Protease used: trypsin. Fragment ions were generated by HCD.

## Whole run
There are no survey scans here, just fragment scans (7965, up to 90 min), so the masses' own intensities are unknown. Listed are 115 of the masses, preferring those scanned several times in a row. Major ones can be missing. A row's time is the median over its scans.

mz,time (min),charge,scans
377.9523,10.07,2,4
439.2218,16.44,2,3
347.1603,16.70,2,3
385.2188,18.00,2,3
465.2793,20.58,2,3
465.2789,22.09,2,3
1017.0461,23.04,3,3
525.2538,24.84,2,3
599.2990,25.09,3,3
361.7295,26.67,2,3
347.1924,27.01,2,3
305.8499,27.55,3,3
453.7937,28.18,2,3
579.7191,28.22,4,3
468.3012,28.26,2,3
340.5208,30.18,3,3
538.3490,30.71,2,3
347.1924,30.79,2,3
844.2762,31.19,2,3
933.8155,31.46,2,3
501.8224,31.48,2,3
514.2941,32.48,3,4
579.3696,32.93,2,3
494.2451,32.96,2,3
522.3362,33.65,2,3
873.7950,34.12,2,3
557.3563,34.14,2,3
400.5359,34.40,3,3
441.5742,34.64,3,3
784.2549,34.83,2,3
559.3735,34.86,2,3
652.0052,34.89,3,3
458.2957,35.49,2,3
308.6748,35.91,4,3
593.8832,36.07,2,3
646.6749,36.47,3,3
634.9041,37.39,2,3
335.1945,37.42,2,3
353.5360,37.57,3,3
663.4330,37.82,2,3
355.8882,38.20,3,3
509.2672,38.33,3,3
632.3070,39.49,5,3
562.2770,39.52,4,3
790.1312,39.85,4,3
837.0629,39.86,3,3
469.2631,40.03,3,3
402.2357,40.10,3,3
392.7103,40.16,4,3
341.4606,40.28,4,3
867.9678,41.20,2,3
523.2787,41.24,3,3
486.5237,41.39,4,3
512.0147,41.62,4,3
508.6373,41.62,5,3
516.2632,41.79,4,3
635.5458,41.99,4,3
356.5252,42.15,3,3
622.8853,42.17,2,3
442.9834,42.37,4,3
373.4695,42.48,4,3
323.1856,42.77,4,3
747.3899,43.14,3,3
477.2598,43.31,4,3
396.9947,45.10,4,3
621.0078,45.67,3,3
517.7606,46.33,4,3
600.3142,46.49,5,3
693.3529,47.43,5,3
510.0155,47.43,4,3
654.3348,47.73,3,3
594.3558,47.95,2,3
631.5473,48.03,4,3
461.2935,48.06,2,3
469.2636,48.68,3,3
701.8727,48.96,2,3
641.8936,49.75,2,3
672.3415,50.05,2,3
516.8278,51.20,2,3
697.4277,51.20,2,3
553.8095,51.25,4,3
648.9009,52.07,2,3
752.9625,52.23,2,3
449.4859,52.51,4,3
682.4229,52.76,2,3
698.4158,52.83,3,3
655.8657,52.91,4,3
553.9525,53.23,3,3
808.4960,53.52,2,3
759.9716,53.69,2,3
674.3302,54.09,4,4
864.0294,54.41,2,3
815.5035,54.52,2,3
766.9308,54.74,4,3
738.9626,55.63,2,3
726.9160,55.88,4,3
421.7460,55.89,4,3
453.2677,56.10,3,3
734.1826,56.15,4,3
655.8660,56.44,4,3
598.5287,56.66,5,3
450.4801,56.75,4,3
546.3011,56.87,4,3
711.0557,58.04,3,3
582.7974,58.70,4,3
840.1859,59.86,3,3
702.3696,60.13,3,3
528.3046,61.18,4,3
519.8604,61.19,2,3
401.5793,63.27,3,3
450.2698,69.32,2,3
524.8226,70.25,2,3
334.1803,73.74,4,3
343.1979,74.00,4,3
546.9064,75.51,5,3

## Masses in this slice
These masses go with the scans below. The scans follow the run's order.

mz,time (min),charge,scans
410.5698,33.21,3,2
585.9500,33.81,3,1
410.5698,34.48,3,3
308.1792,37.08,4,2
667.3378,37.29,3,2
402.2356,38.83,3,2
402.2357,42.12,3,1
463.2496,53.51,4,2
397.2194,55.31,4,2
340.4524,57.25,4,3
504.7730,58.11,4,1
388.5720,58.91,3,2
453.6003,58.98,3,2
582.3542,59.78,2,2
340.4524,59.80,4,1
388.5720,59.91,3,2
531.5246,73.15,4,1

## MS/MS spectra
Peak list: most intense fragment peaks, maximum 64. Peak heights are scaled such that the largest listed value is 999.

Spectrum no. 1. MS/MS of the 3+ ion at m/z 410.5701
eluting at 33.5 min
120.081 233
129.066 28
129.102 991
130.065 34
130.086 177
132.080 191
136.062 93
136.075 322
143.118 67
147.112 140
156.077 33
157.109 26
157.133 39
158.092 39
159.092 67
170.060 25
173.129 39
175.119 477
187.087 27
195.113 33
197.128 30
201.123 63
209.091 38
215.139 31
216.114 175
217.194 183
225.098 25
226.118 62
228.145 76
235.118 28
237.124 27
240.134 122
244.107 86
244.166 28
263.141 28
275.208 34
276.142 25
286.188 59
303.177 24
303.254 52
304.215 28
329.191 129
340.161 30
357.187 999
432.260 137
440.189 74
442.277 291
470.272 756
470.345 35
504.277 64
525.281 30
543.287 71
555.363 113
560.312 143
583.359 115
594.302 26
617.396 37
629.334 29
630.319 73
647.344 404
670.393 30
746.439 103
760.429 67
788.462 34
Ions assigned:
* 175.119 = y1 +R
* 432.260 = y3 +EK
* 560.312 = y4 +Q
* 647.344 = y5 +S
* 760.429 = y6 +L
* 228.145 = b2 +RA
* 357.187 = b3 +E
* 470.272 = b4 +I
* 583.359 = b5 +L
* 670.393 = b6 +S
* 157.109 = y1-H2O
* 158.092 = y1-NH3
* 286.188 = y2-NH3
* 543.287 = y4-NH3
* 629.334 = y5-H2O
* 630.319 = y5-NH3
* 340.161 = b3-NH3
* 329.191 = a3
* 442.277 = a4
* 555.363 = a5
* 173.129 = internal LS-CO
* 201.123 = internal LS
Sequences that fit:
1. RAEILSQEKR: 0.99

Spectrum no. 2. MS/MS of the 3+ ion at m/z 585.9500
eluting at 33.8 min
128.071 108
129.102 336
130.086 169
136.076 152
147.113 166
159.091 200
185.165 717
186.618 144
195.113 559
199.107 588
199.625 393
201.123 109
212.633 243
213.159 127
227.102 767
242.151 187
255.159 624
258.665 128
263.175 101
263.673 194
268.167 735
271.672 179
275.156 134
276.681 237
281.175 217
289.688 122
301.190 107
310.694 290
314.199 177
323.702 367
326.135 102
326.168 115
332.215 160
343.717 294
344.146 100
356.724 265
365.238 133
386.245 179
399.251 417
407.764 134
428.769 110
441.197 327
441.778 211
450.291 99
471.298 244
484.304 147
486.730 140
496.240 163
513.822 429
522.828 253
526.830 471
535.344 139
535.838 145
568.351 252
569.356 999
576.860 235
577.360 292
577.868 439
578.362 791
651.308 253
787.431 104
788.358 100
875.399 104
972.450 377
Ions assigned:
* 147.113 = y1 +K
* 651.308 = y6
* 875.399 = y8 +SH
* 972.450 = y9 +P
* 486.730 = y9^2+
* 213.159 = b2 +VI
* 129.102 = y1-H2O
* 130.086 = y1-NH3
* 185.165 = a2
* 159.091 = imm. W
Sequences that fit:
1. VIPEVDMPSHSSSGWK: 0.90

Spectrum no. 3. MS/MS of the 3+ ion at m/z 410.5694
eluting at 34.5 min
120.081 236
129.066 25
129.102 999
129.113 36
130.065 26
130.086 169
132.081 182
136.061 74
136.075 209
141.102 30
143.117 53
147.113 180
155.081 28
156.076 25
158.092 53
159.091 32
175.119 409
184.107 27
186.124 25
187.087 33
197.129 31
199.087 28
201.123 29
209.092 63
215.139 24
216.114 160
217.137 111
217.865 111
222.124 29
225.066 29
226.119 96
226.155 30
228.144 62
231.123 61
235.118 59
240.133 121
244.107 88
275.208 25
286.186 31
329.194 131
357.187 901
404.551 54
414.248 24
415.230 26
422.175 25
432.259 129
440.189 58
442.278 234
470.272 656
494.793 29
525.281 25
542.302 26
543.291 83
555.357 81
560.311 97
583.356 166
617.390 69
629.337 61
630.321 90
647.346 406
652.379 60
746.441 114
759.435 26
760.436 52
Same precursor as scan 1. The peaks in common include scan 1's b3, b4, b5, y1, y3, y4, y5 and y6.
Ions assigned:
* 175.119 = y1 +R
* 432.259 = y3 +EK
* 560.311 = y4 +Q
* 647.346 = y5 +S
* 760.436 = y6 +L
* 228.144 = b2 +RA
* 357.187 = b3 +E
* 470.272 = b4 +I
* 583.356 = b5 +L
* 158.092 = y1-NH3
* 286.186 = y2-NH3
* 414.248 = y3-H2O
* 415.230 = y3-NH3
* 542.302 = y4-H2O
* 543.291 = y4-NH3
* 629.337 = y5-H2O
* 630.321 = y5-NH3
* 652.379 = b6-H2O
* 129.113 = a1
* 329.194 = a3
* 442.278 = a4
* 555.357 = a5
* 201.123 = internal LS
Sequences that fit:
1. RAEILSQEKR: 0.99

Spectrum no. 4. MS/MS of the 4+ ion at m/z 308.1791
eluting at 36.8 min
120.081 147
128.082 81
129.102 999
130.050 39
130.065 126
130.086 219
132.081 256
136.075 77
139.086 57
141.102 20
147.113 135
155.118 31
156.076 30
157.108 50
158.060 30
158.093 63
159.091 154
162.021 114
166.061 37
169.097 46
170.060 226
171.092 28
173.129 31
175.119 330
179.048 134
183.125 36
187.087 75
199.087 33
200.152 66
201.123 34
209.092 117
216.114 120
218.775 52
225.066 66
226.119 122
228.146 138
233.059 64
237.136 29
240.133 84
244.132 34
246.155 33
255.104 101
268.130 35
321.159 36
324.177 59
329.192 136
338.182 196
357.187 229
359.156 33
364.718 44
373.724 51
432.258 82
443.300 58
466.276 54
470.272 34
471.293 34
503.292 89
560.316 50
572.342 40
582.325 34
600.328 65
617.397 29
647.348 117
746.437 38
The same neutral mass as scan 3, at another charge, but 2 min later. The peaks in common include that scan's b2, b3, b4, y1, y3, y4 and y5.
Ions assigned:
* 175.119 = y1 +R
* 432.258 = y3 +EK
* 560.316 = y4 +Q
* 647.348 = y5 +S
* 324.177 = y5^2+
* 228.146 = b2 +RA
* 357.187 = b3 +E
* 470.272 = b4 +I
* 157.108 = y1-H2O
* 158.093 = y1-NH3
* 200.152 = a2
* 329.192 = a3
Sequences that fit:
1. RAEILSQEKR: 0.99

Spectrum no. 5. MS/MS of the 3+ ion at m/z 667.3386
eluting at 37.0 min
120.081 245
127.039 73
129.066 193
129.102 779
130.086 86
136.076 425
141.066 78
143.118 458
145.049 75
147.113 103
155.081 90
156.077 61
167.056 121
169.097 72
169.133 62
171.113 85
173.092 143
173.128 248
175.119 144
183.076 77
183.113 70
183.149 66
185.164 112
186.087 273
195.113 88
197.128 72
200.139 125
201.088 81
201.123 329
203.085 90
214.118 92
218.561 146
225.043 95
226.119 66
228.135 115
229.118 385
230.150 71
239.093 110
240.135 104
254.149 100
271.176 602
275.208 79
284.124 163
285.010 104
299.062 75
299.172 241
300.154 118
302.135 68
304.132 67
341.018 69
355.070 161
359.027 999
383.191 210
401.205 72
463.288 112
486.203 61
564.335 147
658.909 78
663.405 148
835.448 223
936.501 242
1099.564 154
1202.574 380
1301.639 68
Ions assigned:
* 147.113 = y1 +K
* 275.208 = y2 +K
* 463.288 = y4 +ST
* 564.335 = y5 +T
* 663.405 = y6 +V
* 835.448 = y8 +GD
* 936.501 = y9 +T
* 1099.564 = y10 +Y
* 1202.574 = y11 +C
* 1301.639 = y12 +V
* 129.066 = b2 +AG
* 186.087 = b3 +G
* 299.172 = b4 +I
* 129.102 = y1-H2O
* 130.086 = y1-NH3
* 271.176 = a4
* 228.135 = internal GGI
* 284.124 = internal EAT-H2O
* 300.154 = internal VEA
* 302.135 = internal EAT
* 304.132 = internal TVC
* 401.205 = internal VEAT
* 136.076 = imm. Y
Sequences that fit:
1. AGGIVEATVCYTGDVTSTKK: 0.90

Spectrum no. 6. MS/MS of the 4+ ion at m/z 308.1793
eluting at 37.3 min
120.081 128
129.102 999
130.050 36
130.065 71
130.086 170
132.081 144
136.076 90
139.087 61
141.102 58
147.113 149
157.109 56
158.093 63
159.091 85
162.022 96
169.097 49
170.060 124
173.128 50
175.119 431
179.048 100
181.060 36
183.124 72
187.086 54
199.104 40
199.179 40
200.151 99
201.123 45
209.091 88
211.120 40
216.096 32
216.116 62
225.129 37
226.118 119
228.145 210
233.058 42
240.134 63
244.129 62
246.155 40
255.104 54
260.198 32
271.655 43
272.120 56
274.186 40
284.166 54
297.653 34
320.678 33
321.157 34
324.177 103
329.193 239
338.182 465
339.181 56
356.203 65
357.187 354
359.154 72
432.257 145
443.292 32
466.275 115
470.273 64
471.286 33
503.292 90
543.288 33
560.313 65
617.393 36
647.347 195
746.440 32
Same neutral mass as scan 1, in a different charge state, but 4 min later. Shared peaks include that scan's b2, b3, b4, y1, y3, y4 and y5.
Ions assigned:
* 175.119 = y1 +R
* 432.257 = y3 +EK
* 560.313 = y4 +Q
* 647.347 = y5 +S
* 324.177 = y5^2+
* 228.145 = b2 +RA
* 357.187 = b3 +E
* 470.273 = b4 +I
* 157.109 = y1-H2O
* 158.093 = y1-NH3
* 543.288 = y4-NH3
* 271.655 = y4-H2O^2+
* 211.120 = b2-NH3
* 339.181 = b3-H2O
* 200.151 = a2
* 329.193 = a3
Sequences that fit:
1. RAEILSQEKR: 0.99

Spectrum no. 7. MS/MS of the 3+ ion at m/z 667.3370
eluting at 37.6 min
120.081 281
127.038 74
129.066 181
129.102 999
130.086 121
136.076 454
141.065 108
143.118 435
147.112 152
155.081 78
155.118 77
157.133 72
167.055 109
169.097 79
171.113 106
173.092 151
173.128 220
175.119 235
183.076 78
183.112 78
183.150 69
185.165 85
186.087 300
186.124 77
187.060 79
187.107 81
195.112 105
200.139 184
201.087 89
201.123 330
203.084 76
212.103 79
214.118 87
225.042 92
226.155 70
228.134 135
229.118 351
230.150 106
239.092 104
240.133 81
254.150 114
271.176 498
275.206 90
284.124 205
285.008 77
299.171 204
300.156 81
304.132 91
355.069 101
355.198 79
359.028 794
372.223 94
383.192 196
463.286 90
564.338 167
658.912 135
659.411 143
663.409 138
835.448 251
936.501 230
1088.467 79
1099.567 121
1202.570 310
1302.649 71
The same precursor as scan 5. Shared peaks include scan 5's y2, y4, y5, y6, y8, y9, y10 and y11.
Ions assigned:
* 147.112 = y1 +K
* 275.206 = y2 +K
* 463.286 = y4 +ST
* 564.338 = y5 +T
* 663.409 = y6 +V
* 835.448 = y8 +GD
* 936.501 = y9 +T
* 1099.567 = y10 +Y
* 1202.570 = y11 +C
* 129.066 = b2 +AG
* 186.087 = b3 +G
* 299.171 = b4 +I
* 129.102 = y1-H2O
* 130.086 = y1-NH3
* 271.176 = a4
* 228.134 = internal GGI
* 300.156 = internal VEA
* 304.132 = internal TVC
* 136.076 = imm. Y
Sequences that fit:
1. AGGIVEATVCYTGDVTSTKK: 0.90

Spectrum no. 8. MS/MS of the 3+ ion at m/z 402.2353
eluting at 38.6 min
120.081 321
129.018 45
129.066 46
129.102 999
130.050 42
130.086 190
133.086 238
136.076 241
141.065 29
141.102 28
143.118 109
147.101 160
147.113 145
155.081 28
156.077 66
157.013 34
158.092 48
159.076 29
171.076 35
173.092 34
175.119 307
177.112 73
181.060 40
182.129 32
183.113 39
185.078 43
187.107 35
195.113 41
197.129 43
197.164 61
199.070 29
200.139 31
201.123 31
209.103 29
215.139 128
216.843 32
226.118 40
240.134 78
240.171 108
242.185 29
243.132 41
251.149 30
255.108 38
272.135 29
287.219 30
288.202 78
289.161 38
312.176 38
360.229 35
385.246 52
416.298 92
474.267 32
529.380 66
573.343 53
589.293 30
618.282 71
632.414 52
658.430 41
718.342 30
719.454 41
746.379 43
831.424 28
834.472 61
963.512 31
Ions assigned:
* 175.119 = y1 +R
* 288.202 = y2 +L
* 416.298 = y3 +K
* 529.380 = y4 +L
* 658.430 = y5 +E
* 474.267 = y8^2+ +SMA
* 158.092 = y1-NH3
* 200.139 = y3-NH3^2+
* 240.134 = b2-NH3
* 120.081 = b2-H2O^2+
Sequences that fit:
1. KQSMAELKLR picked at isotope +1: 0.90

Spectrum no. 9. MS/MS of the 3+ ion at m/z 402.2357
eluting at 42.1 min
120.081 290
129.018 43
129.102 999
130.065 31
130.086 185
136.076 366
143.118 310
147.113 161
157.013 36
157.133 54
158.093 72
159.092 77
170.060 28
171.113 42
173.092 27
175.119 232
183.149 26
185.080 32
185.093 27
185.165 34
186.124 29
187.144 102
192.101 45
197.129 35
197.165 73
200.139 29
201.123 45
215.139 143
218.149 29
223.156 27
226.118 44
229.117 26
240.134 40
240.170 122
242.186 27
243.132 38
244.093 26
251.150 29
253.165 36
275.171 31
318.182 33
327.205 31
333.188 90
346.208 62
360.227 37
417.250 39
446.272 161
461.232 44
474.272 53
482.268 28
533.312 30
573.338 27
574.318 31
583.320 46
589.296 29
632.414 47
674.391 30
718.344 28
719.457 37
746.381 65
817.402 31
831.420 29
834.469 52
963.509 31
Ions assigned:
* 175.119 = y1 +R
* 963.509 = y9
* 242.186 = b2 +KL
* 719.457 = b7
* 360.227 = b7^2+
* 158.093 = y1-NH3
Sequences that fit:
1. KLAHLVGSHSR: 0.30
2. EKLKSSSLNAK: 0.20

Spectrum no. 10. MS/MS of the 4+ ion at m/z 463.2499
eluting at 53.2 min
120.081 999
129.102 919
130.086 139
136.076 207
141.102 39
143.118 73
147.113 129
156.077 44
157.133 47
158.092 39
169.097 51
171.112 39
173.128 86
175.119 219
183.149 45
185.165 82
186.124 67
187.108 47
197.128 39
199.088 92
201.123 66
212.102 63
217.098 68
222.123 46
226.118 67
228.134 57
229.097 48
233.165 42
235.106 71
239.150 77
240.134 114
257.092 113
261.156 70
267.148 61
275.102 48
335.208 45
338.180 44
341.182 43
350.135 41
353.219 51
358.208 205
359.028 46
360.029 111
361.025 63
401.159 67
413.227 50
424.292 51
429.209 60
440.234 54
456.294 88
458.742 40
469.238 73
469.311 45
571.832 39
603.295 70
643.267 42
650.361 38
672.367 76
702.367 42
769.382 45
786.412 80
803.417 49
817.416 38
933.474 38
Ions assigned:
* 147.113 = y1 +K
* 261.156 = y2 +N
* 358.208 = y3 +P
* 672.367 = y6 +GKE
* 786.412 = y7 +N
* 933.474 = y8 +F
* 228.134 = b2 +VQ
* 469.311 = b4 +KL
* 129.102 = y1-H2O
* 130.086 = y1-NH3
* 341.182 = y3-NH3
* 469.238 = y4-H2O
* 769.382 = y7-NH3
* 803.417 = y14-NH3^2+
* 350.135 = internal SDF
* 429.209 = internal NGKE
* 120.081 = imm. F
Sequences that fit:
1. VQKLVSDFFNGKEPNK: 0.99

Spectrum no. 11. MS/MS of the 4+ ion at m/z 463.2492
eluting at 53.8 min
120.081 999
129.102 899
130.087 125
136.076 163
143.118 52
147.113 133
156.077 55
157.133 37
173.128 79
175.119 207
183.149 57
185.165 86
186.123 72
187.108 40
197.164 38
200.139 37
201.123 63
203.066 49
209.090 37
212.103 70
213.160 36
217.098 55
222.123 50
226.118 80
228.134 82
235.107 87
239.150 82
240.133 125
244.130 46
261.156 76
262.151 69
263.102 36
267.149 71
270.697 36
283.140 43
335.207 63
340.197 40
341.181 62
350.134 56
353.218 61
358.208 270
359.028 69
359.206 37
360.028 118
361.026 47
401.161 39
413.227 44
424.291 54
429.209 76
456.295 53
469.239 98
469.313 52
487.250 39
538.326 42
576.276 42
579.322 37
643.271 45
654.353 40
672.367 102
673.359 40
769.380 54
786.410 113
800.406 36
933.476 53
Same precursor as scan 10. The peaks in common include that scan's b2, b4, y1, y2, y3, y6, y7 and y8.
Ions assigned:
* 147.113 = y1 +K
* 261.156 = y2 +N
* 358.208 = y3 +P
* 487.250 = y4 +E
* 244.130 = y4^2+
* 672.367 = y6 +GK
* 786.410 = y7 +N
* 933.476 = y8 +F
* 228.134 = b2 +VQ
* 469.313 = b4 +KL
* 129.102 = y1-H2O
* 130.087 = y1-NH3
* 340.197 = y3-H2O
* 341.181 = y3-NH3
* 469.239 = y4-H2O
* 654.353 = y6-H2O
* 769.380 = y7-NH3
* 200.139 = a2
* 350.134 = internal SDF
* 429.209 = internal NGKE
* 120.081 = imm. F
Sequences that fit:
1. VQKLVSDFFNGKEPNK: 0.99

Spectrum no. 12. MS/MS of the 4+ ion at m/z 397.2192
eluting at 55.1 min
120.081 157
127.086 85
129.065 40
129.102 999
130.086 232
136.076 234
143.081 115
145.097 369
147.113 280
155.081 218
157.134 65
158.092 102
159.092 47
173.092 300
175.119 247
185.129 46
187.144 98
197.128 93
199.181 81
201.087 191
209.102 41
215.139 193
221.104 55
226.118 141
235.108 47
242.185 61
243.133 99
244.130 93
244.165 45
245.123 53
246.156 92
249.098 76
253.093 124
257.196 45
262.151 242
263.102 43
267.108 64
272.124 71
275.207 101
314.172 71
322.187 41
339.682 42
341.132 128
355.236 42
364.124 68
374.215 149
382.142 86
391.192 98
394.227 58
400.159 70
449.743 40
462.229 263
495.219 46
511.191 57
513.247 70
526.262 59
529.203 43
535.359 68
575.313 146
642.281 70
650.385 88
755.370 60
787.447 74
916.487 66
Ions assigned:
* 147.113 = y1 +K
* 275.207 = y2 +K
* 535.359 = y4 +FL
* 650.385 = y5 +D
* 787.447 = y6 +H
* 394.227 = y6^2+
* 916.487 = y7 +E
* 173.092 = b2 +AT
* 244.130 = b3 +A
* 526.262 = b10^2+
* 129.102 = y1-H2O
* 130.086 = y1-NH3
* 257.196 = y2-H2O
* 449.743 = y7-H2O^2+
* 155.081 = b2-H2O
* 226.118 = b3-H2O
* 145.097 = a2
* 272.124 = internal AAE
* 314.172 = internal AEL
* 400.159 = internal HDF
* 495.219 = internal LEHD
* 513.247 = internal HDFL
* 529.203 = internal EHDF
* 120.081 = imm. F
Sequences that fit:
1. ATAAELLEHDFLKK: 0.99

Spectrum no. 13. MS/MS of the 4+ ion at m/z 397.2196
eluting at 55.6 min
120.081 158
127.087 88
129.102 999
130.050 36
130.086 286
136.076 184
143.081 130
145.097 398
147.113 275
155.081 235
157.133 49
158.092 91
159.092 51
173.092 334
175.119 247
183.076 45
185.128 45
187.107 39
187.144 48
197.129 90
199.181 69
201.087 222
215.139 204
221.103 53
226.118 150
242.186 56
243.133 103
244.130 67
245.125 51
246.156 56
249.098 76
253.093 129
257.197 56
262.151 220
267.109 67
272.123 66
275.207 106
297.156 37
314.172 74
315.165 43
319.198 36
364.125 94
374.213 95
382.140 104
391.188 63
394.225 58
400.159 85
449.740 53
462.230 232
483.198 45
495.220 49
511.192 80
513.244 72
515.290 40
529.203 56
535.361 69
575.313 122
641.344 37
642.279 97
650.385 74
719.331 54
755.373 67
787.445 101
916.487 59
The same precursor as scan 12. Shared peaks include scan 12's b3, y1, y2, y4, y5, y6, y6^2+ and y7.
Ions assigned:
* 147.113 = y1 +K
* 275.207 = y2 +K
* 535.361 = y4 +FL
* 650.385 = y5 +D
* 787.445 = y6 +H
* 394.225 = y6^2+
* 916.487 = y7 +E
* 515.290 = y8^2+ +L
* 173.092 = b2 +AT
* 244.130 = b3 +A
* 315.165 = b4 +A
* 129.102 = y1-H2O
* 130.086 = y1-NH3
* 257.197 = y2-H2O
* 449.740 = y7-H2O^2+
* 155.081 = b2-H2O
* 226.118 = b3-H2O
* 297.156 = b4-H2O
* 145.097 = a2
* 272.123 = internal AAE
* 314.172 = internal AEL
* 400.159 = internal HDF
* 495.220 = internal LEHD
* 513.244 = internal HDFL
* 529.203 = internal EHDF
* 120.081 = imm. F
Sequences that fit:
1. ATAAELLEHDFLKK: 0.99

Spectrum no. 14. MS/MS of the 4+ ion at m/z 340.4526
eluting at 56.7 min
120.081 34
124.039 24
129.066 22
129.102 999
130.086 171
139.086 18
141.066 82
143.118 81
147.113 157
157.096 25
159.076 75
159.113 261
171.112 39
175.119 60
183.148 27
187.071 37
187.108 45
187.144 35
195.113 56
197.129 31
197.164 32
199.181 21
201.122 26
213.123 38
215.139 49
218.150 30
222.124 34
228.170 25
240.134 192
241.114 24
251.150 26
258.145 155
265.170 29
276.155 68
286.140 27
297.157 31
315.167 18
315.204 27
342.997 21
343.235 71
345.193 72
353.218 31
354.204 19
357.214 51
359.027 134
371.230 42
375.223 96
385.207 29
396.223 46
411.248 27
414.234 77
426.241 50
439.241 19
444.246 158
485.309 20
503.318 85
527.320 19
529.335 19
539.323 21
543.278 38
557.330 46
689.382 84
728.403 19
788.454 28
Ions assigned:
* 147.113 = y1 +K
* 276.155 = y2 +E
* 375.223 = y3 +V
* 503.318 = y4 +K
* 689.382 = y6 +GE
* 345.193 = y6^2+
* 187.108 = b2 +SV
* 315.204 = b3 +K
* 444.246 = b4 +E
* 557.330 = b5 +I
* 129.102 = y1-H2O
* 130.086 = y1-NH3
* 258.145 = y2-H2O
* 357.214 = y3-H2O
* 485.309 = y4-H2O
* 539.323 = b5-H2O
* 159.113 = a2
* 529.335 = a5
* 297.157 = internal GEK-H2O
* 315.167 = internal GEK
* 353.218 = internal KEI-H2O
* 371.230 = internal KEI
* 414.234 = internal GEKV
Sequences that fit:
1. SVKEILGEKVEK: 0.95

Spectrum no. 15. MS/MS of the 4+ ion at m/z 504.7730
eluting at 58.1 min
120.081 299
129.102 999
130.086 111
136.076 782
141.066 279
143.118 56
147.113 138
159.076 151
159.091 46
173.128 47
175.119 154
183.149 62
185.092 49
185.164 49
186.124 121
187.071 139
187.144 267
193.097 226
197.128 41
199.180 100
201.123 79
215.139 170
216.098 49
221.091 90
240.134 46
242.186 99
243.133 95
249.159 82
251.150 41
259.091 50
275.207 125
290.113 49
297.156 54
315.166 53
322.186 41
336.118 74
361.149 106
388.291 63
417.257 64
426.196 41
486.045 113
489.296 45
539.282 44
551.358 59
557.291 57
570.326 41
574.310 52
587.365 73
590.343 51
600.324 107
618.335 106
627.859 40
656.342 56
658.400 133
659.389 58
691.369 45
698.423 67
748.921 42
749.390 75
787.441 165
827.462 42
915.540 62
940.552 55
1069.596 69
Ions assigned:
* 147.113 = y1 +K
* 275.207 = y2 +K
* 388.291 = y3 +L
* 551.358 = y4 +Y
* 698.423 = y5 +F
* 827.462 = y6 +E
* 940.552 = y7 +L
* 1069.596 = y8 +E
* 627.859 = y10^2+ +GK
* 748.921 = y12^2+ +LE
* 187.071 = b2 +AD
* 129.102 = y1-H2O
* 130.086 = y1-NH3
* 590.343 = y9-H2O^2+
* 159.076 = a2
* 216.098 = a3
* 297.156 = internal EGK-H2O
* 315.166 = internal EGK
* 336.118 = internal DGY
* 120.081 = imm. F
* 136.076 = imm. Y
Sequences that fit:
1. ADGYILEGKELEFYLKK: 0.99

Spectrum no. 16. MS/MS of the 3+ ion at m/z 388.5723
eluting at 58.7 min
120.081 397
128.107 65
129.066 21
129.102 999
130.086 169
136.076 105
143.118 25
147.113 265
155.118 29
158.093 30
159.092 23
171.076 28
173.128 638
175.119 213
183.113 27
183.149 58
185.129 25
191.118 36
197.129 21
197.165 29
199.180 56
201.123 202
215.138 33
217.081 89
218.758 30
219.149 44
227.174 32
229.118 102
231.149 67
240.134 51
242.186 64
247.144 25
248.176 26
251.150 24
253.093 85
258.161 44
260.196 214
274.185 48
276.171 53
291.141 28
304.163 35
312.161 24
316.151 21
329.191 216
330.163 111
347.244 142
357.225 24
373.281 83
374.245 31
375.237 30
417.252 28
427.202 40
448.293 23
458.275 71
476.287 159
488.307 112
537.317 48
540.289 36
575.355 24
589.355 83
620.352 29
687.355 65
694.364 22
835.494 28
Ions assigned:
* 147.113 = y1 +K
* 260.196 = y2 +L
* 373.281 = y3 +L
* 488.307 = y4 +D
* 589.355 = y5 +T
* 835.494 = y7 +FV
* 201.123 = b2 +SI
* 476.287 = b4 +KF
* 575.355 = b5 +V
* 129.102 = y1-H2O
* 130.086 = y1-NH3
* 242.186 = y2-H2O
* 183.113 = b2-H2O
* 458.275 = b4-H2O
* 173.128 = a2
* 448.293 = a4
* 199.180 = internal LL-CO
* 217.081 = internal TD
* 219.149 = internal FV-CO
* 227.174 = internal LL
* 229.118 = internal DL
* 247.144 = internal FV
* 248.176 = internal KF-CO
* 276.171 = internal KF
* 316.151 = internal VTD
* 330.163 = internal TDL
* 375.237 = internal KFV
* 120.081 = imm. F
Sequences that fit:
1. SIKFVTDLLK: 0.99

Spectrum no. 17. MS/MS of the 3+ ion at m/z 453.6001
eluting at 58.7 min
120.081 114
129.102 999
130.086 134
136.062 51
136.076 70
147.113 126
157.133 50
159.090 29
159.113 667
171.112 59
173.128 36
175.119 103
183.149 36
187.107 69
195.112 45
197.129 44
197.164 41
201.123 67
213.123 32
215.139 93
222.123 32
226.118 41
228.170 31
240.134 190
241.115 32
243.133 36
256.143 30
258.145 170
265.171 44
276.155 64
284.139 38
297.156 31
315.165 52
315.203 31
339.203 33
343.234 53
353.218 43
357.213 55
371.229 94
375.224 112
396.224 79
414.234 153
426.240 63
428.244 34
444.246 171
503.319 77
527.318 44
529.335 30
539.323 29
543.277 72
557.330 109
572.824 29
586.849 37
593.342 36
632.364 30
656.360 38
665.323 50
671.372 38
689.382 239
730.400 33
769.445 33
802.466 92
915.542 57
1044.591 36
Same neutral mass as scan 14, at another charge, but 2 min later. Recurring here: that scan's b3, b4, b5, y1, y2, y3, y4 and y6.
Ions assigned:
* 147.113 = y1 +K
* 276.155 = y2 +E
* 375.224 = y3 +V
* 503.319 = y4 +K
* 632.364 = y5 +E
* 689.382 = y6 +G
* 802.466 = y7 +L
* 1044.591 = y9 +EI
* 586.849 = y10^2+ +K
* 187.107 = b2 +SV
* 315.203 = b3 +K
* 444.246 = b4 +E
* 557.330 = b5 +I
* 129.102 = y1-H2O
* 130.086 = y1-NH3
* 258.145 = y2-H2O
* 357.213 = y3-H2O
* 671.372 = y6-H2O
* 539.323 = b5-H2O
* 159.113 = a2
* 529.335 = a5
* 171.112 = internal LG
* 215.139 = internal EI-CO
* 228.170 = internal VK
* 243.133 = internal EI
* 297.156 = internal GEK-H2O
* 315.165 = internal GEK
* 353.218 = internal KEI-H2O
* 371.229 = internal KEI
* 414.234 = internal GEKV
Sequences that fit:
1. SVKEILGEKVEK: 0.99

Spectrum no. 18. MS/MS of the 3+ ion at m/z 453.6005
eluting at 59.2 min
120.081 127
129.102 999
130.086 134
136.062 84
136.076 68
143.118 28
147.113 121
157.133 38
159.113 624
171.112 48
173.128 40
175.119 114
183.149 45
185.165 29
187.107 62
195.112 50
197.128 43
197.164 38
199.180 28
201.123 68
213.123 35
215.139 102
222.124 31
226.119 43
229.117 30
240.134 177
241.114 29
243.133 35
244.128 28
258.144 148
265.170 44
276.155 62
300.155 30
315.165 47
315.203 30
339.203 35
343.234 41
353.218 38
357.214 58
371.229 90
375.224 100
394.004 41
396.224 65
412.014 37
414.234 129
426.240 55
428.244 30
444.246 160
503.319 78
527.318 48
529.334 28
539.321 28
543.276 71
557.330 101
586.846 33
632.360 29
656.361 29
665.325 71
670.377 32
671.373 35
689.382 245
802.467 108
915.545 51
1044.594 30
The same precursor as scan 17. Shared peaks include that scan's y2, y3, y4, y5, y6, y7, y9 and y10^2+.
Ions assigned:
* 147.113 = y1 +K
* 276.155 = y2 +E
* 375.224 = y3 +V
* 503.319 = y4 +K
* 632.360 = y5 +E
* 689.382 = y6 +G
* 802.467 = y7 +L
* 915.545 = y8 +I
* 1044.594 = y9 +E
* 586.846 = y10^2+ +K
* 187.107 = b2 +SV
* 315.203 = b3 +K
* 444.246 = b4 +E
* 557.330 = b5 +I
* 129.102 = y1-H2O
* 130.086 = y1-NH3
* 258.144 = y2-H2O
* 357.214 = y3-H2O
* 671.373 = y6-H2O
* 539.321 = b5-H2O
* 159.113 = a2
* 529.334 = a5
* 143.118 = internal LG-CO
* 171.112 = internal LG
* 201.123 = internal VE-CO
* 215.139 = internal EI-CO
* 229.117 = internal VE
* 243.133 = internal EI
* 300.155 = internal LGE
* 315.165 = internal GEK
* 353.218 = internal KEI-H2O
* 371.229 = internal KEI
* 414.234 = internal GEKV
Sequences that fit:
1. SVKEILGEKVEK: 0.99

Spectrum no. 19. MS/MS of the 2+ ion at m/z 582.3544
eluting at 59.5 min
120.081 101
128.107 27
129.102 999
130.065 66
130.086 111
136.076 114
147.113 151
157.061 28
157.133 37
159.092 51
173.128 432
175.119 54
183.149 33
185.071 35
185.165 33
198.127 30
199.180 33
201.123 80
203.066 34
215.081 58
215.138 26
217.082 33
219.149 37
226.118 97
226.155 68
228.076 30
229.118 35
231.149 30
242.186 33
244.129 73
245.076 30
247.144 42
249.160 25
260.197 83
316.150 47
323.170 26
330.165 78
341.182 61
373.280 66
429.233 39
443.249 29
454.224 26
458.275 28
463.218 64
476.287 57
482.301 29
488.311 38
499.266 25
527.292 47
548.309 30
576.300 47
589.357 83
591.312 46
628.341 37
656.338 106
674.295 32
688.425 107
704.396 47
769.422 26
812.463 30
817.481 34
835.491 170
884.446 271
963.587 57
The same neutral mass as scan 16, in a different charge state. The peaks in common include that scan's b2, b4, y1, y2, y3, y4, y5 and y7.
Ions assigned:
* 147.113 = y1 +K
* 260.197 = y2 +L
* 373.280 = y3 +L
* 488.311 = y4 +D
* 589.357 = y5 +T
* 688.425 = y6 +V
* 835.491 = y7 +F
* 963.587 = y8 +K
* 482.301 = y8^2+
* 201.123 = b2 +SI
* 476.287 = b4 +KF
* 129.102 = y1-H2O
* 130.086 = y1-NH3
* 242.186 = y2-H2O
* 817.481 = y7-H2O
* 458.275 = b4-H2O
* 173.128 = a2
* 316.150 = internal VTD
* 330.165 = internal TDL
* 429.233 = internal VTDL
* 443.249 = internal TDLL
* 463.218 = internal FVTD
* 120.081 = imm. F
Sequences that fit:
1. SIKFVTDLLK: 0.99

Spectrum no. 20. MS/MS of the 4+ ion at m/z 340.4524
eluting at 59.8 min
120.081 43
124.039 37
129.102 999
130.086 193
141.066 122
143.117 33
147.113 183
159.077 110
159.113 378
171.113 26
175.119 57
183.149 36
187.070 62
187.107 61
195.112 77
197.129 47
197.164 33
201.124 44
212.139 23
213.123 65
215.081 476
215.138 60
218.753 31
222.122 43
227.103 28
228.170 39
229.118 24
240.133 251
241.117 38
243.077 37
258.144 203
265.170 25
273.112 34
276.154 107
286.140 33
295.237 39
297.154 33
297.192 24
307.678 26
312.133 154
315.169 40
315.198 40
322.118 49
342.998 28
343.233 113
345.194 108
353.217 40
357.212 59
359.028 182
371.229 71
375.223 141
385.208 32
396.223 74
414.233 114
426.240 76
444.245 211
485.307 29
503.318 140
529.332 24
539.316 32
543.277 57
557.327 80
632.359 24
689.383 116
The same precursor as scan 14, but 3 min later. Recurring here: scan 14's b4, b5, y1, y2, y3, y4, y6 and y6^2+.
Ions assigned:
* 147.113 = y1 +K
* 276.154 = y2 +E
* 375.223 = y3 +V
* 503.318 = y4 +K
* 632.359 = y5 +E
* 689.383 = y6 +G
* 345.194 = y6^2+
* 187.107 = b2 +SV
* 315.198 = b3 +K
* 444.245 = b4 +E
* 557.327 = b5 +I
* 129.102 = y1-H2O
* 130.086 = y1-NH3
* 258.144 = y2-H2O
* 357.212 = y3-H2O
* 485.307 = y4-H2O
* 307.678 = y5-H2O^2+
* 297.192 = b3-H2O
* 539.316 = b5-H2O
* 159.113 = a2
* 529.332 = a5
* 353.217 = internal KEI-H2O
* 371.229 = internal KEI
* 414.233 = internal GEKV
Sequences that fit:
1. SVKEILGEKVEK: 0.90
2. TVKDILGEKVEK: 0.05

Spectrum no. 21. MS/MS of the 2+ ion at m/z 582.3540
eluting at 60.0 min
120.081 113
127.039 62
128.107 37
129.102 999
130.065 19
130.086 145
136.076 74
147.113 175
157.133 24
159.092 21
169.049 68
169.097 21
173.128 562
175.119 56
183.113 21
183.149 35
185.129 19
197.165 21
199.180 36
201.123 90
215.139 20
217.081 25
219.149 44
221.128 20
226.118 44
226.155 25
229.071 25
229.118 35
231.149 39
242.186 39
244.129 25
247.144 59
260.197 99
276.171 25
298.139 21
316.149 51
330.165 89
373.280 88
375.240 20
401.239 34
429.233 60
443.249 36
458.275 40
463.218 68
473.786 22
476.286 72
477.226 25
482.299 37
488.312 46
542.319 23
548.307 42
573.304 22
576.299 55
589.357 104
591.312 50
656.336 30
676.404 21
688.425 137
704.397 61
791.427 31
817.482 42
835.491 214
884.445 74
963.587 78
The same precursor as scan 19. Shared peaks include that scan's y2, y3, y4, y5, y6, y7, y8 and y8^2+.
Ions assigned:
* 147.113 = y1 +K
* 260.197 = y2 +L
* 373.280 = y3 +L
* 488.312 = y4 +D
* 589.357 = y5 +T
* 688.425 = y6 +V
* 835.491 = y7 +F
* 963.587 = y8 +K
* 482.299 = y8^2+
* 201.123 = b2 +SI
* 476.286 = b4 +KF
* 676.404 = b6 +VT
* 791.427 = b7 +D
* 129.102 = y1-H2O
* 130.086 = y1-NH3
* 242.186 = y2-H2O
* 817.482 = y7-H2O
* 473.786 = y8-NH3^2+
* 183.113 = b2-H2O
* 458.275 = b4-H2O
* 173.128 = a2
* 217.081 = internal TD
* 219.149 = internal FV-CO
* 229.118 = internal DL
* 247.144 = internal FV
* 276.171 = internal KF
* 298.139 = internal VTD-H2O
* 316.149 = internal VTD
* 330.165 = internal TDL
* 375.240 = internal KFV
* 429.233 = internal VTDL
* 443.249 = internal TDLL
* 463.218 = internal FVTD
* 120.081 = imm. F
Sequences that fit:
1. SIKFVTDLLK: 0.99

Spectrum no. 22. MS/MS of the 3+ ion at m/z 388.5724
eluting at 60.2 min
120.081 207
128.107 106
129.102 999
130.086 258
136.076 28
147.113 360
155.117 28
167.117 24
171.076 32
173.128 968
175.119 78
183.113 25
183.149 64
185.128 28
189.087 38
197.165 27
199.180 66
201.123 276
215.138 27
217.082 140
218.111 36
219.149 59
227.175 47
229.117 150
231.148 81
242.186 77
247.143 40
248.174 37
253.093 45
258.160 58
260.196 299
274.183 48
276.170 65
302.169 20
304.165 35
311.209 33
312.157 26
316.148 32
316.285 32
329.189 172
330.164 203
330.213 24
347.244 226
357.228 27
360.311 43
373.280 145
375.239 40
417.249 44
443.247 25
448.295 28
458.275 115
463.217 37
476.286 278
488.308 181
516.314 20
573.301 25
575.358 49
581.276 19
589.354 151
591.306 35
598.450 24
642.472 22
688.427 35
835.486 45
The same precursor as scan 16, but 2 min later. Recurring here: that scan's b4, b5, y1, y2, y3, y4, y5 and y7.
Ions assigned:
* 147.113 = y1 +K
* 260.196 = y2 +L
* 373.280 = y3 +L
* 488.308 = y4 +D
* 589.354 = y5 +T
* 688.427 = y6 +V
* 835.486 = y7 +F
* 201.123 = b2 +SI
* 476.286 = b4 +KF
* 575.358 = b5 +V
* 129.102 = y1-H2O
* 130.086 = y1-NH3
* 242.186 = y2-H2O
* 183.113 = b2-H2O
* 311.209 = b3-H2O
* 458.275 = b4-H2O
* 173.128 = a2
* 189.087 = internal TD-CO
* 199.180 = internal LL-CO
* 217.082 = internal TD
* 219.149 = internal FV-CO
* 227.175 = internal LL
* 229.117 = internal DL
* 247.143 = internal FV
* 248.174 = internal KF-CO
* 276.170 = internal KF
* 312.157 = internal TDL-H2O
* 316.148 = internal VTD
* 330.164 = internal TDL
* 375.239 = internal KFV
* 443.247 = internal TDLL
* 463.217 = internal FVTD
* 120.081 = imm. F
Sequences that fit:
1. SIKFVTDLLK: 0.99

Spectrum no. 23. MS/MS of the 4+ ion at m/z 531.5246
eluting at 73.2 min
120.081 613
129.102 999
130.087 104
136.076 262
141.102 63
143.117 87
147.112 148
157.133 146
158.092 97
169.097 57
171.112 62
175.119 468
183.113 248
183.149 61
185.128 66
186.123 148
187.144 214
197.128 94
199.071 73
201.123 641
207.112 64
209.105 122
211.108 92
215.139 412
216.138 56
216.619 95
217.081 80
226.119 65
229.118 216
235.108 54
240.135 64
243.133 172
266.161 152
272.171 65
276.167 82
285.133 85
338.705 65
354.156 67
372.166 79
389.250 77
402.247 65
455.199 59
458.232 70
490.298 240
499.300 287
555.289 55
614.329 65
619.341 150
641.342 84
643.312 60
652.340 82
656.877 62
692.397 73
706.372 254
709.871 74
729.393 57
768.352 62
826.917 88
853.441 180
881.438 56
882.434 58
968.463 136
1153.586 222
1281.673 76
Ions assigned:
* 175.119 = y1 +R
* 276.167 = y2 +T
* 389.250 = y3 +L
* 490.298 = y4 +T
* 619.341 = y5 +E
* 706.372 = y6 +S
* 853.441 = y7 +F
* 968.463 = y8 +D
* 1153.586 = y10 +GK
* 1281.673 = y11 +K
* 641.342 = y11^2+
* 709.871 = y12^2+ +H
* 826.917 = y14^2+ +SF
* 243.133 = b2 +IE
* 158.092 = y1-NH3
* 186.123 = y3-H2O^2+
* 882.434 = y15-H2O^2+
* 215.139 = a2
* 354.156 = internal SFH-H2O
* 372.166 = internal SFH
* 120.081 = imm. F
Sequences that fit:
1. IEVESFHKGKDFSETLTR: 0.99

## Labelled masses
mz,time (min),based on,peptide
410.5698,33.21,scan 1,RAEILSQEKR
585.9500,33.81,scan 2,VIPEVDMPSHSSSGWK
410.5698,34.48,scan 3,RAEILSQEKR
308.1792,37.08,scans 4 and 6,RAEILSQEKR
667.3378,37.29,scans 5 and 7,AGGIVEATVCYTGDVTSTKK
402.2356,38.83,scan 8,KQSMAELKLR picked at isotope +1
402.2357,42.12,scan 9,KLAHLVGSHSR (only a guess)
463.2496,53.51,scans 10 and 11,VQKLVSDFFNGKEPNK
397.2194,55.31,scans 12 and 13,ATAAELLEHDFLKK
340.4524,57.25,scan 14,SVKEILGEKVEK
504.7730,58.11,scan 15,ADGYILEGKELEFYLKK
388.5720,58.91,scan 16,SIKFVTDLLK
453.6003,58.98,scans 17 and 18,SVKEILGEKVEK
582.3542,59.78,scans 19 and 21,SIKFVTDLLK
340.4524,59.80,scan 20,SVKEILGEKVEK
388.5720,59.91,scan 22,SIKFVTDLLK
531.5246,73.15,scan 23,IEVESFHKGKDFSETLTR